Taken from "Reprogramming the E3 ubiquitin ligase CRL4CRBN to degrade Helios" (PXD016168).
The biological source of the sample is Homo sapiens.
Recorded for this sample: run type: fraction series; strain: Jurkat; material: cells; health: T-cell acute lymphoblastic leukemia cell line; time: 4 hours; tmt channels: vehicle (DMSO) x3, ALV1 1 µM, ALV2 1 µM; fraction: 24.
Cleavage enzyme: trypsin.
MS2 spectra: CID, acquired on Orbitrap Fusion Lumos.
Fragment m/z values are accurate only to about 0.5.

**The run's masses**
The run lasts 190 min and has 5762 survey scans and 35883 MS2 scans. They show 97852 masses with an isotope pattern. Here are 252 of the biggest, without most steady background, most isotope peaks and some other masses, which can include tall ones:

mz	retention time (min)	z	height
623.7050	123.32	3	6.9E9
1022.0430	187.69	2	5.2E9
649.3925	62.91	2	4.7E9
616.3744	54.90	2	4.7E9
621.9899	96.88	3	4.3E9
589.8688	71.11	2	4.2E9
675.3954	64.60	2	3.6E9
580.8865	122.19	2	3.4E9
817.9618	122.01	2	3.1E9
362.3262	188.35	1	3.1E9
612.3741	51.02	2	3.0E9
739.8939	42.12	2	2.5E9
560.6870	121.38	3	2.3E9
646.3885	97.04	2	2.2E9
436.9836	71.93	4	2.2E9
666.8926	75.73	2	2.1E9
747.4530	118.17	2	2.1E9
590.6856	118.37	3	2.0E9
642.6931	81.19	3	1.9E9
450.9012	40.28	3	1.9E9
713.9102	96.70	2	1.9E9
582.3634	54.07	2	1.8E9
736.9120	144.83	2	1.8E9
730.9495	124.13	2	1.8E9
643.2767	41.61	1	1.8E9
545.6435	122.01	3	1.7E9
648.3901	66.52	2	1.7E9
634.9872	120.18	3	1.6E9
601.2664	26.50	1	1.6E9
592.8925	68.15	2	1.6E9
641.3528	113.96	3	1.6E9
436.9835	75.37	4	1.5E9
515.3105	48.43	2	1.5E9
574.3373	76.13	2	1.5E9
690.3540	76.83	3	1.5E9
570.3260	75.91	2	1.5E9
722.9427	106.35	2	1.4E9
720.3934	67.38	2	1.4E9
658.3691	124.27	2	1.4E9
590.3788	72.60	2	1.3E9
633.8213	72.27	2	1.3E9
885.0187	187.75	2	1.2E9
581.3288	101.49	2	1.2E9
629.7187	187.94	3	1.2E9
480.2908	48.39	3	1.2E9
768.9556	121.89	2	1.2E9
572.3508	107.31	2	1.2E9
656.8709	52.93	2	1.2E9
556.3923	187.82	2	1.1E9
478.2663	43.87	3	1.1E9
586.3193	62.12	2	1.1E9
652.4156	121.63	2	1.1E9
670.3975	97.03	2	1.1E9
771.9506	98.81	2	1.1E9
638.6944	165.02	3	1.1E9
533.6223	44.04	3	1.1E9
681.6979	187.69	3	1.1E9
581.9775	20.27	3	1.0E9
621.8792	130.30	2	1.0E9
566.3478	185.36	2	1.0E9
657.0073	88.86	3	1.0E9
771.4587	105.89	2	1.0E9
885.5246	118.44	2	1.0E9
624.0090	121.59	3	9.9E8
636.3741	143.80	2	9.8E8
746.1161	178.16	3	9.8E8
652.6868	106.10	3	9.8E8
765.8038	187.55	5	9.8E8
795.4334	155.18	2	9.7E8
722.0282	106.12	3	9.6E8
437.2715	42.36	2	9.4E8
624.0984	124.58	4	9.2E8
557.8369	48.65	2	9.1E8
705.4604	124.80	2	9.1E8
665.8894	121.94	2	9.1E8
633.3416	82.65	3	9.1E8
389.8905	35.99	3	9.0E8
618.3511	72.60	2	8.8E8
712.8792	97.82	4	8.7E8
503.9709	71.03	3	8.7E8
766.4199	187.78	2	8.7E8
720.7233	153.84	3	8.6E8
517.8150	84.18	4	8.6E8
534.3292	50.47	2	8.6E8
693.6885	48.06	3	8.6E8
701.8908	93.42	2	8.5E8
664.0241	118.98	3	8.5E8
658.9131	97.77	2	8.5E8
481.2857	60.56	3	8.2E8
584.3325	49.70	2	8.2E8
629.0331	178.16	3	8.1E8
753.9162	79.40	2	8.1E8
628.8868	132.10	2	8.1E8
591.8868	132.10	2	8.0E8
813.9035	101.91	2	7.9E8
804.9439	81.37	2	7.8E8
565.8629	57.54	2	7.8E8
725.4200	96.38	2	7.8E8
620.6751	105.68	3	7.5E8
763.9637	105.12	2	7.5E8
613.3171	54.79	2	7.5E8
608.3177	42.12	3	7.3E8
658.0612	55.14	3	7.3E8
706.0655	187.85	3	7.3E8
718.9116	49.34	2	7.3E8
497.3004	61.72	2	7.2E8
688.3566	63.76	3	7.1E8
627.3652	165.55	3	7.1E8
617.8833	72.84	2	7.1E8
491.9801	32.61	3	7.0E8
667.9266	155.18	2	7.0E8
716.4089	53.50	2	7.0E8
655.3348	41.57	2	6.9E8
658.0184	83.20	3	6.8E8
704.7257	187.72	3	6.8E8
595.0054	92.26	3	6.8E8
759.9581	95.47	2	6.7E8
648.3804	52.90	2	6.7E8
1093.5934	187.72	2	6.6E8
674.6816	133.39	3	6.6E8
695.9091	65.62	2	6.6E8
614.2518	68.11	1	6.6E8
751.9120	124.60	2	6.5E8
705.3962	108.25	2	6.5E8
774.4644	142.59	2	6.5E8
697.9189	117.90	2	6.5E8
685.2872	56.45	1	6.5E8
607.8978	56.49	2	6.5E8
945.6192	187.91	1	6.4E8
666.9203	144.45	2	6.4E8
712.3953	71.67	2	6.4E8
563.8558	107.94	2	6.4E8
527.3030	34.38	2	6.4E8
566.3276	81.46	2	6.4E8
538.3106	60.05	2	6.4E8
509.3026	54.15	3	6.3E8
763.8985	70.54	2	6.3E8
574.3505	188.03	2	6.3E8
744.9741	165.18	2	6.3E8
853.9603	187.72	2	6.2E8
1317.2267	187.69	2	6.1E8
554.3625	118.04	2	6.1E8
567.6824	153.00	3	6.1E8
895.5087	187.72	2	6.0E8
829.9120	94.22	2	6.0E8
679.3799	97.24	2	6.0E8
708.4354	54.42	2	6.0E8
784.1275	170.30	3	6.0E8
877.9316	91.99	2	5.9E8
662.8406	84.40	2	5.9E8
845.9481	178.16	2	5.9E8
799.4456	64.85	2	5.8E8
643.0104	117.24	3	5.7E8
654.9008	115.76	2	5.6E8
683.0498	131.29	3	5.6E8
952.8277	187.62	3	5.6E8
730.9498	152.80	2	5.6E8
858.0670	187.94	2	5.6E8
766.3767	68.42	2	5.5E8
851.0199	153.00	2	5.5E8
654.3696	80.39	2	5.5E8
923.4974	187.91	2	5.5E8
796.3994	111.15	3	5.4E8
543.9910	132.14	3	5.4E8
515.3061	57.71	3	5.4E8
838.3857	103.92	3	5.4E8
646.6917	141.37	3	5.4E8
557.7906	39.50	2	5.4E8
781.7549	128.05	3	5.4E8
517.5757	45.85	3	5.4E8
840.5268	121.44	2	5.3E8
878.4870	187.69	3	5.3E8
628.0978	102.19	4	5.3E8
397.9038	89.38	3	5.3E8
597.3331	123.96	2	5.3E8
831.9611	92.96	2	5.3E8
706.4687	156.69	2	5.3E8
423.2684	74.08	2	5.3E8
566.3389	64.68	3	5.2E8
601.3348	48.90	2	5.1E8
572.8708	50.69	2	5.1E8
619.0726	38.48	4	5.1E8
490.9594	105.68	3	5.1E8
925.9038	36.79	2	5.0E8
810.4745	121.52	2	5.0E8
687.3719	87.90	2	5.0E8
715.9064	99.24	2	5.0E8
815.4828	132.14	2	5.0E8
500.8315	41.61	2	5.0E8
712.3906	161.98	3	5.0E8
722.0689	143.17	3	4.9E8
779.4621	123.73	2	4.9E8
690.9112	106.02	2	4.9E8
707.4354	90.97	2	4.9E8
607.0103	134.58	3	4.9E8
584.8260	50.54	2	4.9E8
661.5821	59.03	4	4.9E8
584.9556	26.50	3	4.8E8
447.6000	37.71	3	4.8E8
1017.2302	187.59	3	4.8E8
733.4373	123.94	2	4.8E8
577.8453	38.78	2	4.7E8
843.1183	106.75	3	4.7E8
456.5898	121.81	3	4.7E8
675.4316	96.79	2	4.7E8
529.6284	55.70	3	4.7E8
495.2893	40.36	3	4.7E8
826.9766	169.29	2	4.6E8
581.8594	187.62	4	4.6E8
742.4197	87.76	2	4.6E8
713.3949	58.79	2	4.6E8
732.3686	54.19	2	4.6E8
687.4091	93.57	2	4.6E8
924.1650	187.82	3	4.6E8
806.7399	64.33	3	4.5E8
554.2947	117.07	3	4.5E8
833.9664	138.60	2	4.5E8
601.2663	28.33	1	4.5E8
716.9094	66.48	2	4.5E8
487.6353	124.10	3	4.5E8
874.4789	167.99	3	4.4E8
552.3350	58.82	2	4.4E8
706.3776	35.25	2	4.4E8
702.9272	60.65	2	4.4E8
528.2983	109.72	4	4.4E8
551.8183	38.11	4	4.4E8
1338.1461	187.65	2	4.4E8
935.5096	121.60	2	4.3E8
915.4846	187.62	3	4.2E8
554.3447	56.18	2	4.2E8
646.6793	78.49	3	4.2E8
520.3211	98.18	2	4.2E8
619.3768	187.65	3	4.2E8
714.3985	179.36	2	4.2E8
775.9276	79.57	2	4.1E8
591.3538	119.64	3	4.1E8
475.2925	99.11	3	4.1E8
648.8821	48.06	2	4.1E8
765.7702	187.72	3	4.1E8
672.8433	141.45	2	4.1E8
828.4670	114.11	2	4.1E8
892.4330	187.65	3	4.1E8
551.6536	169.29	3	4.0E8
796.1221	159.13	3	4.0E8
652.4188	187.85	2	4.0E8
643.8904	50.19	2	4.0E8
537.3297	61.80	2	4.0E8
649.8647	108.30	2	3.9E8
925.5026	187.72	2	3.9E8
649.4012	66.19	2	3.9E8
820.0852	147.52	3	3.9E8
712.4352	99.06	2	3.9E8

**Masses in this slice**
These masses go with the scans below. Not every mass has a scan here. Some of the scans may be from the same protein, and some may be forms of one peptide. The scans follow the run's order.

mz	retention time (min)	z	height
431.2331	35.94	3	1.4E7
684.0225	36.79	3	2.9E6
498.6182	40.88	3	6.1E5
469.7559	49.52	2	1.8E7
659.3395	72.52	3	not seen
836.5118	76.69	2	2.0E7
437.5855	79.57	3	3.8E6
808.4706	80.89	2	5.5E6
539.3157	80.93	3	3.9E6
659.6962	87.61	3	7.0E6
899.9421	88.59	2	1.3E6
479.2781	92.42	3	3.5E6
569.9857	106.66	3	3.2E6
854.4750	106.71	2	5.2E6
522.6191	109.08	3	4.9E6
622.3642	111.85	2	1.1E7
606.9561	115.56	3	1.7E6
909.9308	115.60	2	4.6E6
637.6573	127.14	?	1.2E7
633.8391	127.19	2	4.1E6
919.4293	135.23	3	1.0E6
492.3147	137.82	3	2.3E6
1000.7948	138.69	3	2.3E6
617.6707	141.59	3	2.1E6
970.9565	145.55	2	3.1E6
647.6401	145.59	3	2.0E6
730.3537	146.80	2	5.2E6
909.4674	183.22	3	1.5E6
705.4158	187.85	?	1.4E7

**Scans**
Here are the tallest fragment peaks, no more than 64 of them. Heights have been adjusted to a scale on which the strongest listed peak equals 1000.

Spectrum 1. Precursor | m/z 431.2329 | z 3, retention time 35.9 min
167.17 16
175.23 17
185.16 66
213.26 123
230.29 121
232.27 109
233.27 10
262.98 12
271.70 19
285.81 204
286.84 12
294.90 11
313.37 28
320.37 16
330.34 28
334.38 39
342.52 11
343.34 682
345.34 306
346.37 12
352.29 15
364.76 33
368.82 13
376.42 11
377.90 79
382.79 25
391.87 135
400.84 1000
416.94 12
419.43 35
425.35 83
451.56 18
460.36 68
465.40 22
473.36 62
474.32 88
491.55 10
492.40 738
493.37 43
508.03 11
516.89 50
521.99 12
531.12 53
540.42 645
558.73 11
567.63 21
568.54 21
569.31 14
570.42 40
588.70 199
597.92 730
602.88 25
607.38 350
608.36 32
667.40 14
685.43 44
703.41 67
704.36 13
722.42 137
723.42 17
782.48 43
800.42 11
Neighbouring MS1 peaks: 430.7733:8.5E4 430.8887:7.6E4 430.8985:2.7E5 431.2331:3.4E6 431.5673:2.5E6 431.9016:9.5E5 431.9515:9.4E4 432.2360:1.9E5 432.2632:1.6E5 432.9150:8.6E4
Leading candidate: [TMT6plex]-DQVIYPDGR
Confidence in the match: 70%
Also possible: [TMT6plex]-DQVIPYDGR (prob. 15%); something unlisted (prob. 15%)
These differ by one swap of neighbours.
Source protein: ATP-binding cassette sub-family D member 3 (ABCD3, P28288), if the peptide is right
Interpreted peaks (top candidate):
- b4++, 343.34
- y5, 607.38
- b1, 345.34
- y2, 232.27
- y8++, 474.32
- y6-NH3, 703.41
- b2, 473.36
- b4, 685.43
- b4-H2O++, 334.38
- y5 13C, 608.36
- y6-NH3 13C, 704.36

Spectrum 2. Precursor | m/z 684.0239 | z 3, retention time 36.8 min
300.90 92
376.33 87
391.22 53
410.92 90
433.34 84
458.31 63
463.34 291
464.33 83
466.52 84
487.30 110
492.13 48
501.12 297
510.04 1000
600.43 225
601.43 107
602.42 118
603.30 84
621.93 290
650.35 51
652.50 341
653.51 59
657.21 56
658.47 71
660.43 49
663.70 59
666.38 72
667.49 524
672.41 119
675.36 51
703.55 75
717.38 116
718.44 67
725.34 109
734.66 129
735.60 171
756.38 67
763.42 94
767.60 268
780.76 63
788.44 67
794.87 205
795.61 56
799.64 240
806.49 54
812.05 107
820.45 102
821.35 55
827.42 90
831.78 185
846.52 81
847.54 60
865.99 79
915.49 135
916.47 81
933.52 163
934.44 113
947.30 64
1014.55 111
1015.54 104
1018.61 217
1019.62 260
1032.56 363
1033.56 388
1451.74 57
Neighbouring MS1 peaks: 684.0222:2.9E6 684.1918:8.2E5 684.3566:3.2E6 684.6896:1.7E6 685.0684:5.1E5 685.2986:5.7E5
Leading candidate: [TMT6plex]-TVGDDESVPTGYHSK[TMT6plex]
Confidence in the match: 99%
Source protein: X-linked retinitis pigmentosa GTPase regulator (RPGR, Q92834)
Interpreted peaks:
- y7++, 510.04
- y10++, 667.49
- b8, 1032.56
- y2, 463.34
- y3, 600.43
- y7, 1018.61
- b13++, 794.87
- b7, 933.52
- b7-H2O, 915.49
- b4, 602.42
- b5, 717.38
- b7 13C, 934.44
- b8-H2O, 1014.55
- b3, 487.30
- y3 13C, 601.43
- y5, 820.45
- y4, 763.42
- y3++, 300.90
- y5++, 410.92
- y1, 376.33
- y2 13C, 464.33
- b6, 846.52
- b7-H2O 13C, 916.47
- y10-H2O++, 658.47
- b5 13C, 718.44
- b7-H2O++, 458.31
- y5 13C, 821.35

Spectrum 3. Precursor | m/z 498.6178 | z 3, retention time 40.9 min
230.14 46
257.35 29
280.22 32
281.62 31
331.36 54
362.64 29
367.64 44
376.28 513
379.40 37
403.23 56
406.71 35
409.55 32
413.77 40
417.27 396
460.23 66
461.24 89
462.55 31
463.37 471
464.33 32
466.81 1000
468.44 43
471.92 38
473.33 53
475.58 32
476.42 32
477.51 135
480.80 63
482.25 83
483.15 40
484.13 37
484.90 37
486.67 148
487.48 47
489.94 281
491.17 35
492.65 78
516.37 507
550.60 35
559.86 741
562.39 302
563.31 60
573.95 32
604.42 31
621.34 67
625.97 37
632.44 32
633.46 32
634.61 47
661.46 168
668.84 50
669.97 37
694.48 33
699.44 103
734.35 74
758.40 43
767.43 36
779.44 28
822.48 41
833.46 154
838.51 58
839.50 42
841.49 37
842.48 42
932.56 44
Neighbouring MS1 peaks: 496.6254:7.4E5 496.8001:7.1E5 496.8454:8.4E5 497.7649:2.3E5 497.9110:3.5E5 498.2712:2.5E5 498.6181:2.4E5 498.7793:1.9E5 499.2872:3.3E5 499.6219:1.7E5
Leading candidate: [TMT6plex]-GGGDM[Oxidation]AVVVSK[TMT6plex]
Confidence in the match: 99%
Source protein: Tudor and KH domain-containing protein (TDRKH, Q9Y2W6)
Interpreted peaks:
- b8++, 466.81
- b10++, 559.86
- y1, 376.28
- b9++ or b4, 516.37
- y2, 463.37
- b7++, 417.27
- y3, 562.39
- y7++, 489.94
- y4, 661.46
- b7, 833.46
- b6, 734.35
- y3 13C, 563.31
- b8, 932.56
- y2 13C, 464.33
- y10++, 604.42

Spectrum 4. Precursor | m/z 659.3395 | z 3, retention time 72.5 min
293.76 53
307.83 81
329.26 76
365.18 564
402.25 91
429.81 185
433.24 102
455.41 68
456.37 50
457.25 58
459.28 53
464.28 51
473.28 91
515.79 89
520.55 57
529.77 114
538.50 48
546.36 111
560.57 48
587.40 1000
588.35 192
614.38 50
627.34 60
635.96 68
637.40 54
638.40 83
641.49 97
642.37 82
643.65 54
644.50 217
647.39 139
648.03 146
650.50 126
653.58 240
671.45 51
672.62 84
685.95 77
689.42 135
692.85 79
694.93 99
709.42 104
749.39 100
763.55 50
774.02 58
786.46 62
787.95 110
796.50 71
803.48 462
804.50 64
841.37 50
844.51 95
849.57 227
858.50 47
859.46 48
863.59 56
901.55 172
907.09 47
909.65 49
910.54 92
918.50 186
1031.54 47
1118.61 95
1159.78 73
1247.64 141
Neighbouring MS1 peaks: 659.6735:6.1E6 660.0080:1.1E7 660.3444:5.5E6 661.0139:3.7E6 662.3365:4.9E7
Leading candidate: [TMT6plex]-RVEDESLDNTWLNR
Confidence in the match: 99%
Source protein: Cohesin subunit SA-1 (STAG1, Q8WVM7)
Interpreted peaks:
- b8++, 587.40
- b4++, 365.18
- y6, 803.48
- precursor-H2O+++, 653.58
- b9++, 644.50
- y4, 588.35
- y7, 918.50
- b5++, 429.81
- b13++, 901.55
- y10, 1247.64
- y5, 689.42
- b7++, 529.77
- b11++, 787.95
- b10++, 694.93
- y9, 1118.61
- b12++, 844.51
- y3, 402.25
- b6++, 473.28
- b3++, 307.83
- b10-H2O++, 685.95
- y6 13C, 804.50
- y6-NH3, 786.46
- y5-H2O, 671.45
- b3, 614.38
- b5, 858.50
- y8, 1031.54

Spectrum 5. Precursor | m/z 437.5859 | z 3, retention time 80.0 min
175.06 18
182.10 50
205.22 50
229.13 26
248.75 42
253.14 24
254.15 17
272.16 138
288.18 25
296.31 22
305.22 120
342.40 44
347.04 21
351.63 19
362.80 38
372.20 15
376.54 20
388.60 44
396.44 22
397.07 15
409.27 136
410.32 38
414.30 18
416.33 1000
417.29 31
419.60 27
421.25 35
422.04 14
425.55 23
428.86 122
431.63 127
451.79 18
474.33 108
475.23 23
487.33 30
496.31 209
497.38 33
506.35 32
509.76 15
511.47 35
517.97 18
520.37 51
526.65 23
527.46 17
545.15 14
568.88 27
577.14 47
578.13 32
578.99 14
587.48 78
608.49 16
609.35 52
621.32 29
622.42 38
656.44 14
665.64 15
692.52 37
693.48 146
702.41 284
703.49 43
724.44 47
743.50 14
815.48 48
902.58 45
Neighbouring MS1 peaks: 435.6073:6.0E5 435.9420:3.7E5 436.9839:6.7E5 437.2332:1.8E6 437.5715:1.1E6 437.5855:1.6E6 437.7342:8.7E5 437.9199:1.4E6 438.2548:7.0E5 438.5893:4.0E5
Leading candidate: [TMT6plex]-PFLDLSHPR
Confidence in the match: 99%
Source protein: ATP-binding cassette sub-family D member 3 (ABCD3, P28288)
Interpreted peaks:
- b4, 702.41
- y4, 496.31
- y2, 272.16
- y3, 409.27
- precursor-H2O+++, 431.63
- y5++, 305.22
- b2, 474.33
- b3, 587.48
- y5, 609.35
- b7++, 520.37
- b5, 815.48
- y6, 724.44
- b6, 902.58
- b4 13C, 703.49
- y4++, 248.75
- y6++, 362.80
- y3 13C, 410.32
- y4 13C, 497.38
- b8++, 568.88
- b2 13C, 475.23

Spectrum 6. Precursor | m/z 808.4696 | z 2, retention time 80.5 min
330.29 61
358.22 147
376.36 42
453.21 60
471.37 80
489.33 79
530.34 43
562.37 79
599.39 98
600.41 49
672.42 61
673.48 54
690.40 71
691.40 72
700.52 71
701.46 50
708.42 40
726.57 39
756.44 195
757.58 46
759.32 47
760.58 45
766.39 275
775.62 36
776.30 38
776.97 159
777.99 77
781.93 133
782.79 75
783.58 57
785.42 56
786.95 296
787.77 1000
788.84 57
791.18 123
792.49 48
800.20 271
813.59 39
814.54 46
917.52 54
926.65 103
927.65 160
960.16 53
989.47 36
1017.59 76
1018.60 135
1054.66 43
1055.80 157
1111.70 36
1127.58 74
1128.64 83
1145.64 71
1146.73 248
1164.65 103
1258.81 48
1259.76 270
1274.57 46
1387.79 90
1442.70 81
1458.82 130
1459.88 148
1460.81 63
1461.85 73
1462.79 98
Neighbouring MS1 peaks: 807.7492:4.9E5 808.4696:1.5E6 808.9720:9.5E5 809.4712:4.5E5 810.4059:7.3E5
Leading candidate: [TMT6plex]-QIQTLIQGTQTR
Confidence in the match: 99%
Source protein: Structural maintenance of chromosomes protein 1B (SMC1B, Q8NDV3)
Interpreted peaks:
- b1, 358.22
- b6, 926.65
- b3, 599.39
- y10-NH3, 1128.64
- b2, 471.37
- y5, 562.37
- y9, 1017.59
- y10-H2O, 1127.58
- b4, 700.52
- y6, 690.40
- y10, 1145.64
- a1, 330.29
- b2-H2O, 453.21
- b3 13C, 600.41
- y11, 1258.81
- b7, 1054.66
- b5, 813.59
- b8, 1111.70

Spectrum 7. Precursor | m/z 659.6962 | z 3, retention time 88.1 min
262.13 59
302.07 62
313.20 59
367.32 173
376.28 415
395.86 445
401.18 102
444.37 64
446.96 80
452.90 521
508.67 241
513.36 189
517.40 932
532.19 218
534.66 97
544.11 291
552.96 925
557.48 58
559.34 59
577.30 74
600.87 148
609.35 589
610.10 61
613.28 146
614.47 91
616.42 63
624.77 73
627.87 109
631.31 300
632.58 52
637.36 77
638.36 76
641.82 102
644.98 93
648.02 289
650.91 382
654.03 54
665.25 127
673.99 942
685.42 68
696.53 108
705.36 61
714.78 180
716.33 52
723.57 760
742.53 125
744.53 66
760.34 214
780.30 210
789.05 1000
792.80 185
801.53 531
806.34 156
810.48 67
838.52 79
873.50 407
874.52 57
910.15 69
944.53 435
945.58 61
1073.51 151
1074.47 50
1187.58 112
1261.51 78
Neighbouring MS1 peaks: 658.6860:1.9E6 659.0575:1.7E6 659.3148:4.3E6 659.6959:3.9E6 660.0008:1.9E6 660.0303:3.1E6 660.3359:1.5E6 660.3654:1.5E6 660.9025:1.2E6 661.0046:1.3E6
Leading candidate: GDEVMVELAENGK[TMT6plex]K[TMT6plex]
Confidence in the match: 99%
Source protein: Myosin-10 (MYH10, P35580)
Interpreted peaks:
- y10++, 789.05
- y8++, 673.99
- y5++, 517.40
- y6++, 552.96
- y9++, 723.57
- y7++, 609.35
- b13++, 801.53
- y4++, 452.90
- y3++, 395.86
- b9, 944.53
- y1, 376.28
- b8, 873.50
- b6, 631.31
- b5, 532.19
- b7, 760.34
- y2++, 367.32
- b10, 1073.51
- y7-NH3++ or y7-H2O++, 600.87
- b6-H2O, 613.28
- b11, 1187.58
- b4, 401.18
- y11++, 838.52
- b3, 302.07
- b9 13C, 945.58
- b8 13C, 874.52
- b10 13C, 1074.47

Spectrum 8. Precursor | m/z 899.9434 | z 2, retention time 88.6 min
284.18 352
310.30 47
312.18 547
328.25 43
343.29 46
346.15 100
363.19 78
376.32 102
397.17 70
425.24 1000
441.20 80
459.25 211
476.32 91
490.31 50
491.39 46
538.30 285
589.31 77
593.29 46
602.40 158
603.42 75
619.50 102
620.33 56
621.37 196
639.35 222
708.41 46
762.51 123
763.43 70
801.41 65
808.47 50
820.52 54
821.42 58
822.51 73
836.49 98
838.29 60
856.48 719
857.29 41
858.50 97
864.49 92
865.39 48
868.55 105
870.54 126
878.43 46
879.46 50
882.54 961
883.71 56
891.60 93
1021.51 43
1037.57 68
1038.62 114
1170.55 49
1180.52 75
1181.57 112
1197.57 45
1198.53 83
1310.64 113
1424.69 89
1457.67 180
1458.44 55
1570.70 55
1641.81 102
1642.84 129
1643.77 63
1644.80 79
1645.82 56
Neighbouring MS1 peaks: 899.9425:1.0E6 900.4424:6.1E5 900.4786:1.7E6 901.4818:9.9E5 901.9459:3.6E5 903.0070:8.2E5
Leading candidate: [TMT6plex]-LFEC[Carbamidomethyl]EEC[Carbamidomethyl]PEK[TMT6plex]
Confidence in the match: 90%
Source protein: Zinc finger protein 670 (ZNF670, Q9BS34)
Interpreted peaks:
- y3, 602.40
- y4, 762.51
- b3, 619.50
- y1, 376.32
- y7, 1180.52
- y3 13C, 603.42
- y4 13C, 763.43
- b6, 1037.57
- b2, 490.31
- b1, 343.29
- b7, 1197.57

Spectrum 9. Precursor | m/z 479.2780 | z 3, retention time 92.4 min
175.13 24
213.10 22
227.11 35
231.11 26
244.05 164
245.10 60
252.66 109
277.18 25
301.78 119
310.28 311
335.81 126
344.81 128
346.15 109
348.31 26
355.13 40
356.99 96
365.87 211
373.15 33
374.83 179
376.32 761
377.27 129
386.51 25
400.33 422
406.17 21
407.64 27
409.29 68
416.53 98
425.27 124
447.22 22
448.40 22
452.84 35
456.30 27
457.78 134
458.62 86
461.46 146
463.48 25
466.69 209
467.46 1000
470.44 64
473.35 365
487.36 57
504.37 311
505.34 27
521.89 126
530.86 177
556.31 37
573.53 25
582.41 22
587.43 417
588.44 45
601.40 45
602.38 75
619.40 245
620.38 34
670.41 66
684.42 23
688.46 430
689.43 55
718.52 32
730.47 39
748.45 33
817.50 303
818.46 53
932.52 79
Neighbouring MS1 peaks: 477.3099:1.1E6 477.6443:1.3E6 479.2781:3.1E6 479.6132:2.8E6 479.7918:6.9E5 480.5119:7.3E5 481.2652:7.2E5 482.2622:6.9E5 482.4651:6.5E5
Leading candidate: [TMT6plex]-FPLTEDQK[TMT6plex]
Confidence in the match: 99%
Source protein: Bifunctional 3'-5' exonuclease/ATP-dependent helicase WRN (WRN, Q14191)
Interpreted peaks:
- y1, 376.32
- b4, 688.46
- b5-H2O++, 400.33
- b3, 587.43
- precursor-H2O+++, 473.35
- y3++, 310.28
- y2, 504.37
- b5, 817.50
- y3, 619.40
- y4-H2O++, 365.87
- b6++, 466.69
- y4++, 374.83
- b6-H2O++, 457.78
- b4++, 344.81
- b4-H2O++, 335.81
- y5++, 425.27
- y2++, 252.66
- b6, 932.52
- y3-NH3, 602.38
- b5++, 409.29
- b4-H2O, 670.41
- y2-NH3, 487.36
- b4 13C, 689.43
- b5 13C, 818.46
- y3-H2O, 601.40
- b3 13C, 588.44
- y4-H2O, 730.47
- y3 13C, 620.38
- y4, 748.45
- y2 13C, 505.34
- b2-H2O, 456.30

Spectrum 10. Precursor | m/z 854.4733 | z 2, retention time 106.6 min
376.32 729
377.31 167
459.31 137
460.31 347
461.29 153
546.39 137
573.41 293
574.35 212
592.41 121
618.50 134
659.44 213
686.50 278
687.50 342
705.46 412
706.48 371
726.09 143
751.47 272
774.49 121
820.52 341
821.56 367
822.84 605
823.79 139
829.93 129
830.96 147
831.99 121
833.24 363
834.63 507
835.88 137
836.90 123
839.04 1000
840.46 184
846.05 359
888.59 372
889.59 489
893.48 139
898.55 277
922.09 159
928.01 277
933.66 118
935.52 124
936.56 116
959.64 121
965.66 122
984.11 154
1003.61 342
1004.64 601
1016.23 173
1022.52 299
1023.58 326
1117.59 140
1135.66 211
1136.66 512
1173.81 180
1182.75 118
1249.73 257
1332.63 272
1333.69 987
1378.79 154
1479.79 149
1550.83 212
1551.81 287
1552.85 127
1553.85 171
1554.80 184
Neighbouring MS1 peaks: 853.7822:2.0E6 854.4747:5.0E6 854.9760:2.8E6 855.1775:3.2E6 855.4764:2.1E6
Leading candidate: [TMT6plex]-TEILSDDLTDK[TMT6plex]
Confidence in the match: 99%
Source protein: X-linked retinitis pigmentosa GTPase regulator (RPGR, Q92834)
Interpreted peaks:
- y1, 376.32
- y4, 705.46
- b6, 888.59
- b2, 460.31
- y4-H2O, 687.50
- b7, 1003.61
- y5, 820.52
- y7, 1022.52
- b3, 573.41
- b4, 686.50
- b10, 1332.63
- y8, 1135.66
- y1 13C, 377.31
- y6, 935.52
- y3, 592.41

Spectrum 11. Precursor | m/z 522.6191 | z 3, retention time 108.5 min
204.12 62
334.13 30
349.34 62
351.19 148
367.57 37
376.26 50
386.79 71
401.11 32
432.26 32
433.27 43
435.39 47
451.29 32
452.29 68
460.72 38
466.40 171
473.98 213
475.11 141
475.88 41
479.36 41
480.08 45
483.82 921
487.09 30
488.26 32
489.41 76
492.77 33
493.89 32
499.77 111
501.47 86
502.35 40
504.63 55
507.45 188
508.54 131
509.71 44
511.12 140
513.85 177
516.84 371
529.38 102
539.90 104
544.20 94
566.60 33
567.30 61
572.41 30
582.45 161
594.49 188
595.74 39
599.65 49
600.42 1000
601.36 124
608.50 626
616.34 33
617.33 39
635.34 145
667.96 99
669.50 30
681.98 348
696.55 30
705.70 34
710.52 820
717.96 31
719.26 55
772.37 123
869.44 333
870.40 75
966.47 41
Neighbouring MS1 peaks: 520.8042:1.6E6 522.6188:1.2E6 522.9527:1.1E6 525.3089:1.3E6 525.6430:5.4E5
Leading candidate: [TMT6plex]-VLSAPPHFHFGQ
Confidence in the match: 99%
Source protein: Elongation factor 1-gamma (EEF1G, P26641)
Interpreted peaks:
- b4, 600.42
- y8++, 483.82
- b11++, 710.52
- b9++, 608.50
- precursor-H2O+++, 516.84
- b10++, 681.98
- y7, 869.44
- b11+++, 473.98
- b7++, 466.40
- b4-H2O, 582.45
- y3, 351.19
- y5, 635.34
- b4 13C, 601.36
- y6, 772.37
- b8++, 539.90
- b3, 529.38
- a3, 501.47
- y7 13C, 870.40
- y6++, 386.79
- y2, 204.12
- y7++, 435.39
- y8, 966.47
- y5-H2O, 617.33
- y4, 488.26
- a4, 572.41
- y3-NH3, 334.13
- a5, 669.50

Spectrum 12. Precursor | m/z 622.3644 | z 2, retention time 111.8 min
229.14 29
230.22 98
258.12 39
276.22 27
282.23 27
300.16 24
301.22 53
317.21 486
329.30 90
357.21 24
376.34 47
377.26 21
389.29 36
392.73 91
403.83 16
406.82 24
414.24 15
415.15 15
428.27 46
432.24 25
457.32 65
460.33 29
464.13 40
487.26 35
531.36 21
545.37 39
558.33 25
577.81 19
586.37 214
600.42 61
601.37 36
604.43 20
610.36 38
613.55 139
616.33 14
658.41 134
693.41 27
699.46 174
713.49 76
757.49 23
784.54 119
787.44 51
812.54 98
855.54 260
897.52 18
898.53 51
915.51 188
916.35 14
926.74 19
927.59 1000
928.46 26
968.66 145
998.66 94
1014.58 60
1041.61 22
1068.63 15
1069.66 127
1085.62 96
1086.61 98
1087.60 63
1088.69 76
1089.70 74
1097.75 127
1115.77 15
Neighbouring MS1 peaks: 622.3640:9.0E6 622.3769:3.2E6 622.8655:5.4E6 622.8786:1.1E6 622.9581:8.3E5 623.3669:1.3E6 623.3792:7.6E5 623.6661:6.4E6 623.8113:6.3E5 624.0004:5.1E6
Leading candidate: [TMT6plex]-VQELLDAAR
Confidence in the match: 99%
Source protein: E3 ubiquitin-protein ligase LRSAM1 (LRSAM1, Q6UWE0)
Interpreted peaks:
- b6, 927.59
- y3, 317.21
- b3, 586.37
- y8, 915.51
- b4, 699.46
- precursor-H2O++, 613.55
- y6, 658.41
- b8, 1069.66
- a5, 784.54
- b5, 812.54
- b7, 998.66
- b1, 329.30
- b2, 457.32
- a1, 301.22
- y8-NH3, 898.53
- y7, 787.44
- y5, 545.37
- y2-NH3, 229.14
- b6 13C, 928.46
- a3, 558.33
- y4, 432.24
- y3-NH3, 300.16
- a8, 1041.61
- y8-H2O, 897.52
- y4-H2O, 414.24
- y8 13C, 916.35

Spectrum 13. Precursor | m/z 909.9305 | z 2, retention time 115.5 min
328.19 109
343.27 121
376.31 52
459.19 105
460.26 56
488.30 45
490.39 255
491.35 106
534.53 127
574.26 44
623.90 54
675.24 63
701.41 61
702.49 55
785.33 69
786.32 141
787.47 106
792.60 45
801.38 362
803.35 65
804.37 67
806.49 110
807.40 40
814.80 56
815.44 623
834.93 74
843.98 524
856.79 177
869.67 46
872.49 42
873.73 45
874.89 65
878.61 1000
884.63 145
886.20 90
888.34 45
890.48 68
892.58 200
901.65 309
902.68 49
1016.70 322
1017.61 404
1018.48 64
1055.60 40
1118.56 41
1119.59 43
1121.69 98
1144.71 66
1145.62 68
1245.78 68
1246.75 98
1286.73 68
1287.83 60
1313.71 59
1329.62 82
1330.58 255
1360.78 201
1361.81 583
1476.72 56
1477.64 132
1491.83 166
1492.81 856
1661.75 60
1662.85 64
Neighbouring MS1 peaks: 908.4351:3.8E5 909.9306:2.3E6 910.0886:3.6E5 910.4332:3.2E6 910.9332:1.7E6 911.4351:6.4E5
Leading candidate: [TMT6plex]-LFPNSLDQTDMHGD
Confidence in the match: 99%
Source protein: Calreticulin (CALR, P27797)
Interpreted peaks:
- b7, 1016.70
- b6, 901.65
- b2, 490.39
- b10, 1360.78
- b11, 1491.83
- b6-NH3, 884.63
- y7-NH3, 786.32
- b1, 343.27
- y3, 328.19
- b2 13C, 491.35
- y4, 459.19
- y12, 1329.62
- y7-H2O, 785.33
- b9, 1245.78
- b8, 1144.71
- y7, 803.35
- y6, 675.24
- b4, 701.41
- y13, 1476.72
- b6 13C, 902.68
- a6, 873.73
- y5, 574.26
- y10, 1118.56

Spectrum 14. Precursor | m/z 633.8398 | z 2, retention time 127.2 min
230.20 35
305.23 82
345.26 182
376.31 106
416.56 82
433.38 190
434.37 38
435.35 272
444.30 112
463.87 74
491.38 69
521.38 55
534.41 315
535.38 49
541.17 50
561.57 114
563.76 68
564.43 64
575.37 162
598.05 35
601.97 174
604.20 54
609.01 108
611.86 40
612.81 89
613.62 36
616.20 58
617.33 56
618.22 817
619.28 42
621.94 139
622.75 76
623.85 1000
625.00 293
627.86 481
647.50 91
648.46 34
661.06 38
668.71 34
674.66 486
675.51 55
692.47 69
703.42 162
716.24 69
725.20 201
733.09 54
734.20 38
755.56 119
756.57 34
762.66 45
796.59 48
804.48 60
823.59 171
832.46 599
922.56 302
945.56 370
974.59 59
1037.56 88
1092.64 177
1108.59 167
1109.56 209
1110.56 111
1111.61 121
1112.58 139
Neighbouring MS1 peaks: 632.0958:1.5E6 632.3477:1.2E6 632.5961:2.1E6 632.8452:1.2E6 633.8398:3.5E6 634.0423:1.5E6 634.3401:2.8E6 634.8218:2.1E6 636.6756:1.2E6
Leading candidate: [TMT6plex]-DVMQEIFR
Confidence in the match: 99%
Source protein: Zinc finger protein 670 (ZNF670, Q9BS34)
Interpreted peaks:
- b5, 832.46
- b6, 945.56
- y7, 922.56
- y3, 435.35
- b1, 345.26
- b7, 1092.64
- y6, 823.59
- b3, 575.37
- b4, 703.42
- b2, 444.30
- y2-NH3, 305.23
- y5, 692.47
- y4, 564.43
- a5, 804.48

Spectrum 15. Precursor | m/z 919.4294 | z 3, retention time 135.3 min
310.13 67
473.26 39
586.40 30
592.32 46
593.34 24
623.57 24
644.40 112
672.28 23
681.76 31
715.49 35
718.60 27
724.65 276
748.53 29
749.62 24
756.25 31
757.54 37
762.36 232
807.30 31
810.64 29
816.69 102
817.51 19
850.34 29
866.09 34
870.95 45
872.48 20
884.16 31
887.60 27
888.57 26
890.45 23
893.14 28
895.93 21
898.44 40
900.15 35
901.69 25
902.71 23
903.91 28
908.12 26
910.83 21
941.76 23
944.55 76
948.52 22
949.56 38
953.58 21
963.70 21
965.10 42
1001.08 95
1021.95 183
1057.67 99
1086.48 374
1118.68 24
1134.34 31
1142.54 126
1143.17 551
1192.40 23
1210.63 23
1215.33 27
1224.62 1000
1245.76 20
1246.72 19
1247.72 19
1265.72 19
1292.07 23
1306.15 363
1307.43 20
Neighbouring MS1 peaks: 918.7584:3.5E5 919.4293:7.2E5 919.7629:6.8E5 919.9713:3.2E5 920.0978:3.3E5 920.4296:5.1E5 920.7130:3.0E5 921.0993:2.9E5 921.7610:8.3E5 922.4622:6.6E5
Leading candidate: [TMT6plex]-DHVSLGDYEIHDGM[Oxidation]NLELYYQ
Confidence in the match: 90%
Source protein: Ubiquitin-like protein 5 (UBL5, Q9BZL1)
Interpreted peaks:
- b17++, 1086.48
- b17+++, 724.65
- b18+++, 762.36
- b16++, 1021.95
- b18++, 1142.54
- b19+++, 816.69
- y2, 310.13
- b15++, 965.10
- y3, 473.26
- y5, 715.49
- y4, 586.40
- b11++, 748.53
- b14++, 908.12
- b7, 953.58
- b9, 1245.76
- b9 13C, 1246.72

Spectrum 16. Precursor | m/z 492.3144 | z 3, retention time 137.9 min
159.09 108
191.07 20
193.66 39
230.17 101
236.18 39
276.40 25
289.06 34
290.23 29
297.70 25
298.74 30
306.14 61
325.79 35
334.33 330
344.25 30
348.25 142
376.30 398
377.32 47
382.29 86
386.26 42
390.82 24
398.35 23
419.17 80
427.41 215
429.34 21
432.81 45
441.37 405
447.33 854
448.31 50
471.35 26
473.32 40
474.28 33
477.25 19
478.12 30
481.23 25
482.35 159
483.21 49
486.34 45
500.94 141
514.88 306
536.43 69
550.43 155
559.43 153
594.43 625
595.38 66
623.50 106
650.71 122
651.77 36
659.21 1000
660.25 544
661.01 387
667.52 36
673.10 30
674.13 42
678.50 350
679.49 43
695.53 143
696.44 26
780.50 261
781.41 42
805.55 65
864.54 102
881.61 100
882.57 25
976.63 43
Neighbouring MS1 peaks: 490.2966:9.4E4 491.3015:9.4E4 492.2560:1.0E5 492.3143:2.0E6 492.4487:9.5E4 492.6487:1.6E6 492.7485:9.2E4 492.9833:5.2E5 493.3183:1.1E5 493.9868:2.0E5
Leading candidate: [TMT6plex]-RLPVWFAK[TMT6plex]
Confidence in the match: 99%
Source protein: Bifunctional 3'-5' exonuclease/ATP-dependent helicase WRN (WRN, Q14191)
Interpreted peaks:
- y2, 447.33
- y3, 594.43
- b5++, 441.37
- y1, 376.30
- b6++, 514.88
- y4, 780.50
- b2-NH3, 482.35
- b7++, 550.43
- b4, 695.53
- b4++, 348.25
- imm(W), 159.09
- b5-NH3, 864.54
- b5, 881.61
- y3 13C, 595.38
- y2 13C, 448.31
- b2-NH3 13C, 483.21
- y1 13C, 377.32
- y6, 976.63
- b1, 386.26
- y4 13C, 781.41
- b1++, 193.66
- b3++, 298.74
- b4 13C, 696.44
- a2, 471.35
- y3++, 297.70
- b5 13C, 882.57
- y4++, 390.82
- y2-H2O, 429.34

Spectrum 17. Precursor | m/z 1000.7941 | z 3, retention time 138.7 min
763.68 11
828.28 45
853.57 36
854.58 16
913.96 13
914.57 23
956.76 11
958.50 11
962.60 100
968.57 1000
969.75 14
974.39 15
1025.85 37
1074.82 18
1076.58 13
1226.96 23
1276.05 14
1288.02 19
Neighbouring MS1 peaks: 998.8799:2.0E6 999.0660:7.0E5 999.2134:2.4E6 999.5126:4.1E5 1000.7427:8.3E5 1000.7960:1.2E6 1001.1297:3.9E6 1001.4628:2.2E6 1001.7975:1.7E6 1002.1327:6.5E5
Leading candidate: [TMT6plex]-VTFFEPGS[Phospho]GDENGTSNK[TMT6plex]EDEFR
Confidence in the match: 80%
Also possible: something unlisted (prob. 20%)
Source protein: Double-stranded RNA-binding protein Staufen homolog 1 (STAU1, O95793), if the peptide is right
Interpreted peaks:
- precursor-H3PO4+++, 968.57
- y12++, 828.28
- b5, 853.57
- b19-H3PO4++, 1226.96
- b5 13C, 854.58
- b8-H3PO4, 1076.58

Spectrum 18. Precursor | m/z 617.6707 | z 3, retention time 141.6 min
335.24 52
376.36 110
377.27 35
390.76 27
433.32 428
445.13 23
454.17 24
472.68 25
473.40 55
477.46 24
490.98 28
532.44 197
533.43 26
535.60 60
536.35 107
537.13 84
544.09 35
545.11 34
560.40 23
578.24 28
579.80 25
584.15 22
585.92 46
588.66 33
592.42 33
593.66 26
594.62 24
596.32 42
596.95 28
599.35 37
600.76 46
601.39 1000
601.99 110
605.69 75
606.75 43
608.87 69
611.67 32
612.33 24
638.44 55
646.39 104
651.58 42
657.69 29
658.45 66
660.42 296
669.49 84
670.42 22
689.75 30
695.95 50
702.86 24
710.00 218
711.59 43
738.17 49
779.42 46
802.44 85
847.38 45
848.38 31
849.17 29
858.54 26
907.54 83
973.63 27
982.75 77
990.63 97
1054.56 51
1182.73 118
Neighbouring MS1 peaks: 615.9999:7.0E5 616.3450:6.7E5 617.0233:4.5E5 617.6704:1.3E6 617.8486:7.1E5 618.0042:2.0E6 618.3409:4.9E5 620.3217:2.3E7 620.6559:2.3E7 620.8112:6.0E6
Leading candidate: [TMT6plex]-FSWEGAFQHVGK[TMT6plex]
Confidence in the match: 99%
Source protein: Elongation factor 1-gamma (EEF1G, P26641)
Interpreted peaks:
- y9++, 601.39
- y2, 433.32
- b9++, 660.42
- b10++, 710.00
- y3, 532.44
- b8, 1182.73
- y1, 376.36
- y4, 669.49
- b6, 907.54
- b7, 1054.56
- b4, 779.42
- y3 13C, 533.43
- y4 13C, 670.42

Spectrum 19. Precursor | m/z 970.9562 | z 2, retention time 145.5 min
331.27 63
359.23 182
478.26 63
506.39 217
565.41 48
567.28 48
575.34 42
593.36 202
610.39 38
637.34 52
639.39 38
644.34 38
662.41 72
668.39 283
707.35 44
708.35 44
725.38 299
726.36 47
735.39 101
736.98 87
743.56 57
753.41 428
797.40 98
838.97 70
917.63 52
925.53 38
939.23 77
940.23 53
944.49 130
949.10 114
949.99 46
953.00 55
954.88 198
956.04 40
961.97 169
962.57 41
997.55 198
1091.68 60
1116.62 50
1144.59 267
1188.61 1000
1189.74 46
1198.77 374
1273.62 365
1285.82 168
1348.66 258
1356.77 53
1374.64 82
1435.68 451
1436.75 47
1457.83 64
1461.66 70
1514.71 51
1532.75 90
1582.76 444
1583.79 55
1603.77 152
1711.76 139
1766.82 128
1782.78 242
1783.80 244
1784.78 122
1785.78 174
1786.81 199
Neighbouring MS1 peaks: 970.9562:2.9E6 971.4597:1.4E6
Leading candidate: [TMT6plex]-EFSC[Carbamidomethyl]PFFETSAAYR
Confidence in the match: 99%
Source protein: GTP-binding protein Rit1 (RIT1, Q92963)
Interpreted peaks:
- y10, 1188.61
- y12, 1435.68
- y13, 1582.76
- b4, 753.41
- b8, 1273.62
- a4, 725.38
- y6, 668.39
- b7, 1144.59
- y11, 1348.66
- b2, 506.39
- b3, 593.36
- b6, 997.55
- b1, 359.23
- precursor-H2O++, 961.97
- b12, 1603.77
- y8, 944.49
- b13, 1766.82
- b4-H2O, 735.39
- y7, 797.40
- b11, 1532.75
- b9, 1374.64
- b10, 1461.66
- a1, 331.27
- a2, 478.26
- y9, 1091.68
- y13 13C, 1583.79
- b9-H2O, 1356.77
- b11-H2O, 1514.71
- a7, 1116.62
- y5, 567.28
- a3, 565.41
- y12 13C, 1436.75
- y10 13C, 1189.74
- b3-H2O, 575.34

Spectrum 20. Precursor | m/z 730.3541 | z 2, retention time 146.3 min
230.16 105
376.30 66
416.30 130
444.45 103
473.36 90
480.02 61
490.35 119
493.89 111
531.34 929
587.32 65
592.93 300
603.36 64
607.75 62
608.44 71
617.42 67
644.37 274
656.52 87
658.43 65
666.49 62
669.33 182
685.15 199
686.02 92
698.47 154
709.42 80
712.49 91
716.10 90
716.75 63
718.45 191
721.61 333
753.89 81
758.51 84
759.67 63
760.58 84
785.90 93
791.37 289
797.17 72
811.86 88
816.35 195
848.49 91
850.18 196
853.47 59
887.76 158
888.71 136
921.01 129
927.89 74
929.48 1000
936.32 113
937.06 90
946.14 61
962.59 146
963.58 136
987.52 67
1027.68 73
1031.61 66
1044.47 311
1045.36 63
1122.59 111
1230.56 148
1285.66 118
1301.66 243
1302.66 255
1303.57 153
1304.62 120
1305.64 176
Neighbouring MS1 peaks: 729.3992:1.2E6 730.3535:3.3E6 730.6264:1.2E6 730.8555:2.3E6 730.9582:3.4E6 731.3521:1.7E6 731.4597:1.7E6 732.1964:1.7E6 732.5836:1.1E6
Leading candidate: [TMT6plex]-WDLFGNC[Carbamidomethyl]YR
Confidence in the match: 99%
Source protein: Cohesin subunit SA-1 (STAG1, Q8WVM7)
Interpreted peaks:
- y7, 929.48
- b2, 531.34
- precursor-H2O++, 721.61
- y8, 1044.47
- b4, 791.37
- b3, 644.37
- y6, 816.35
- y5, 669.33
- b6, 962.59
- b1, 416.30
- b8, 1285.66
- b7, 1122.59
- b5, 848.49
- y8 13C, 1045.36

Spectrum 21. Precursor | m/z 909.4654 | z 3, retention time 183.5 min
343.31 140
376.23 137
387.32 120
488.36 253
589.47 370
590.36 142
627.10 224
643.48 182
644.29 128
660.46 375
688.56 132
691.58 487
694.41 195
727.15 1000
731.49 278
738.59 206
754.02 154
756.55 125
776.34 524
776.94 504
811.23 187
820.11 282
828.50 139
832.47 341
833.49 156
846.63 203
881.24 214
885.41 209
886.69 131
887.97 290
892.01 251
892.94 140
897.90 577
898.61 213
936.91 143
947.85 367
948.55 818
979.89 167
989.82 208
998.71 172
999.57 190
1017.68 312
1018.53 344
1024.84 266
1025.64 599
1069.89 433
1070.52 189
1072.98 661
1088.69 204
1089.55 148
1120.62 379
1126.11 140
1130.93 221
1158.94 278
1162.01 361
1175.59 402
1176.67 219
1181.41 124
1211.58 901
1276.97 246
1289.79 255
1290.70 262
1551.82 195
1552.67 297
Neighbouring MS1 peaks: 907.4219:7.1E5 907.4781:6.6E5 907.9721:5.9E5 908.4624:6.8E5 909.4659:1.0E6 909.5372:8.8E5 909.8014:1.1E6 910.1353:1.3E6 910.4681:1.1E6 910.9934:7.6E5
Leading candidate: [TMT6plex]-GM[Oxidation]FLSQEDVEAVSANATAATTVLR
Confidence in the match: 90%
Source protein: REST corepressor 1 (RCOR1, Q9UKL0)
Interpreted peaks:
- b12++, 776.34
- b10++, 691.58
- b19++, 1069.89
- y12, 1175.59
- y6, 660.46
- y5, 589.47
- b16++, 947.85
- y8, 832.47
- y10, 1017.68
- b13++, 820.11
- y7, 731.49
- y4, 488.36
- b23++, 1276.97
- y12 13C, 1176.67
- b17-H2O++, 989.82
- y11, 1088.69
- b14-H2O++, 846.63
- b4, 694.41
- b12, 1551.82
- y10-H2O, 999.57
- b13-H2O++, 811.23
- y6-NH3, 643.48
- b17++, 998.71
- y8 13C, 833.49
- y11 13C, 1089.55
- y5 13C, 590.36
- y3, 387.32

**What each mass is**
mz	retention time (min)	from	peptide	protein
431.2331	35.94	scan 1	[TMT6plex]-DQVIYPDGR (uncertain)	ABCD3, if the peptide is right
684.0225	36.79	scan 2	[TMT6plex]-TVGDDESVPTGYHSK[TMT6plex]	RPGR
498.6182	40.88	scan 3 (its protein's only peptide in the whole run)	[TMT6plex]-GGGDM[Oxidation]AVVVSK[TMT6plex]	TDRKH (rests on one peptide)
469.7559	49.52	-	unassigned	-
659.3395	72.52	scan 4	[TMT6plex]-RVEDESLDNTWLNR	STAG1
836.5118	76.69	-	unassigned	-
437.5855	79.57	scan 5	[TMT6plex]-PFLDLSHPR	ABCD3
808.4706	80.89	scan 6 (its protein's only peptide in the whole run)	[TMT6plex]-QIQTLIQGTQTR	SMC1B (rests on one peptide)
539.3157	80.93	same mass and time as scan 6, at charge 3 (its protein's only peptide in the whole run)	[TMT6plex]-QIQTLIQGTQTR	SMC1B (rests on one peptide)
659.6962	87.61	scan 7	GDEVMVELAENGK[TMT6plex]K[TMT6plex]	MYH10
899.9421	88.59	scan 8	[TMT6plex]-LFEC[Carbamidomethyl]EEC[Carbamidomethyl]PEK[TMT6plex]	ZNF670
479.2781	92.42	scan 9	[TMT6plex]-FPLTEDQK[TMT6plex]	WRN
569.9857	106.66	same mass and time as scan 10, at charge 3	[TMT6plex]-TEILSDDLTDK[TMT6plex]	RPGR
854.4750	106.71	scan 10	[TMT6plex]-TEILSDDLTDK[TMT6plex]	RPGR
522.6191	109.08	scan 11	[TMT6plex]-VLSAPPHFHFGQ	EEF1G
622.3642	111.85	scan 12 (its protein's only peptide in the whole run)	[TMT6plex]-VQELLDAAR	LRSAM1 (rests on one peptide)
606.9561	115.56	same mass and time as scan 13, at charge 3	[TMT6plex]-LFPNSLDQTDMHGD	CALR
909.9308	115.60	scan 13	[TMT6plex]-LFPNSLDQTDMHGD	CALR
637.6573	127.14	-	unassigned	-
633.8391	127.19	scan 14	[TMT6plex]-DVMQEIFR	ZNF670
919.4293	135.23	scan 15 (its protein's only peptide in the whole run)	[TMT6plex]-DHVSLGDYEIHDGM[Oxidation]NLELYYQ	UBL5 (rests on one peptide)
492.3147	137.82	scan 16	[TMT6plex]-RLPVWFAK[TMT6plex]	WRN
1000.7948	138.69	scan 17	[TMT6plex]-VTFFEPGS[Phospho]GDENGTSNK[TMT6plex]EDEFR (uncertain)	STAU1, if the peptide is right
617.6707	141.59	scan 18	[TMT6plex]-FSWEGAFQHVGK[TMT6plex]	EEF1G
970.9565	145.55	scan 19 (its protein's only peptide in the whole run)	[TMT6plex]-EFSC[Carbamidomethyl]PFFETSAAYR	RIT1 (rests on one peptide)
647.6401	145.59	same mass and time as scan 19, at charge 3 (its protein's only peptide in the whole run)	[TMT6plex]-EFSC[Carbamidomethyl]PFFETSAAYR	RIT1 (rests on one peptide)
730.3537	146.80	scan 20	[TMT6plex]-WDLFGNC[Carbamidomethyl]YR	STAG1
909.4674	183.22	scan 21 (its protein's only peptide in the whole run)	[TMT6plex]-GM[Oxidation]FLSQEDVEAVSANATAATTVLR	RCOR1 (rests on one peptide)
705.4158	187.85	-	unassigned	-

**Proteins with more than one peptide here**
- Scans 2 and 10: 2 peptides of X-linked retinitis pigmentosa GTPase regulator (RPGR, Q92834). These scans cover residues 828-838 and 870-884 of its 1020 residues.
- Scans 4 and 20: 2 peptides of Cohesin subunit SA-1 (STAG1, Q8WVM7). These scans cover residues 710-718 and 1088-1101 of its 1258 residues.
- Scans 8 and 14: 2 peptides of Zinc finger protein 670 (ZNF670, Q9BS34). These scans cover residues 31-38 and 130-139 of its 389 residues.
- Scans 9 and 16: 2 peptides of Bifunctional 3'-5' exonuclease/ATP-dependent helicase WRN (WRN, Q14191). These scans cover residues 203-210 and 1406-1413 of its 1432 residues.
- Scans 11 and 18: 2 peptides of Elongation factor 1-gamma (EEF1G, P26641). These scans cover residues 31-42 and 417-428 of its 437 residues.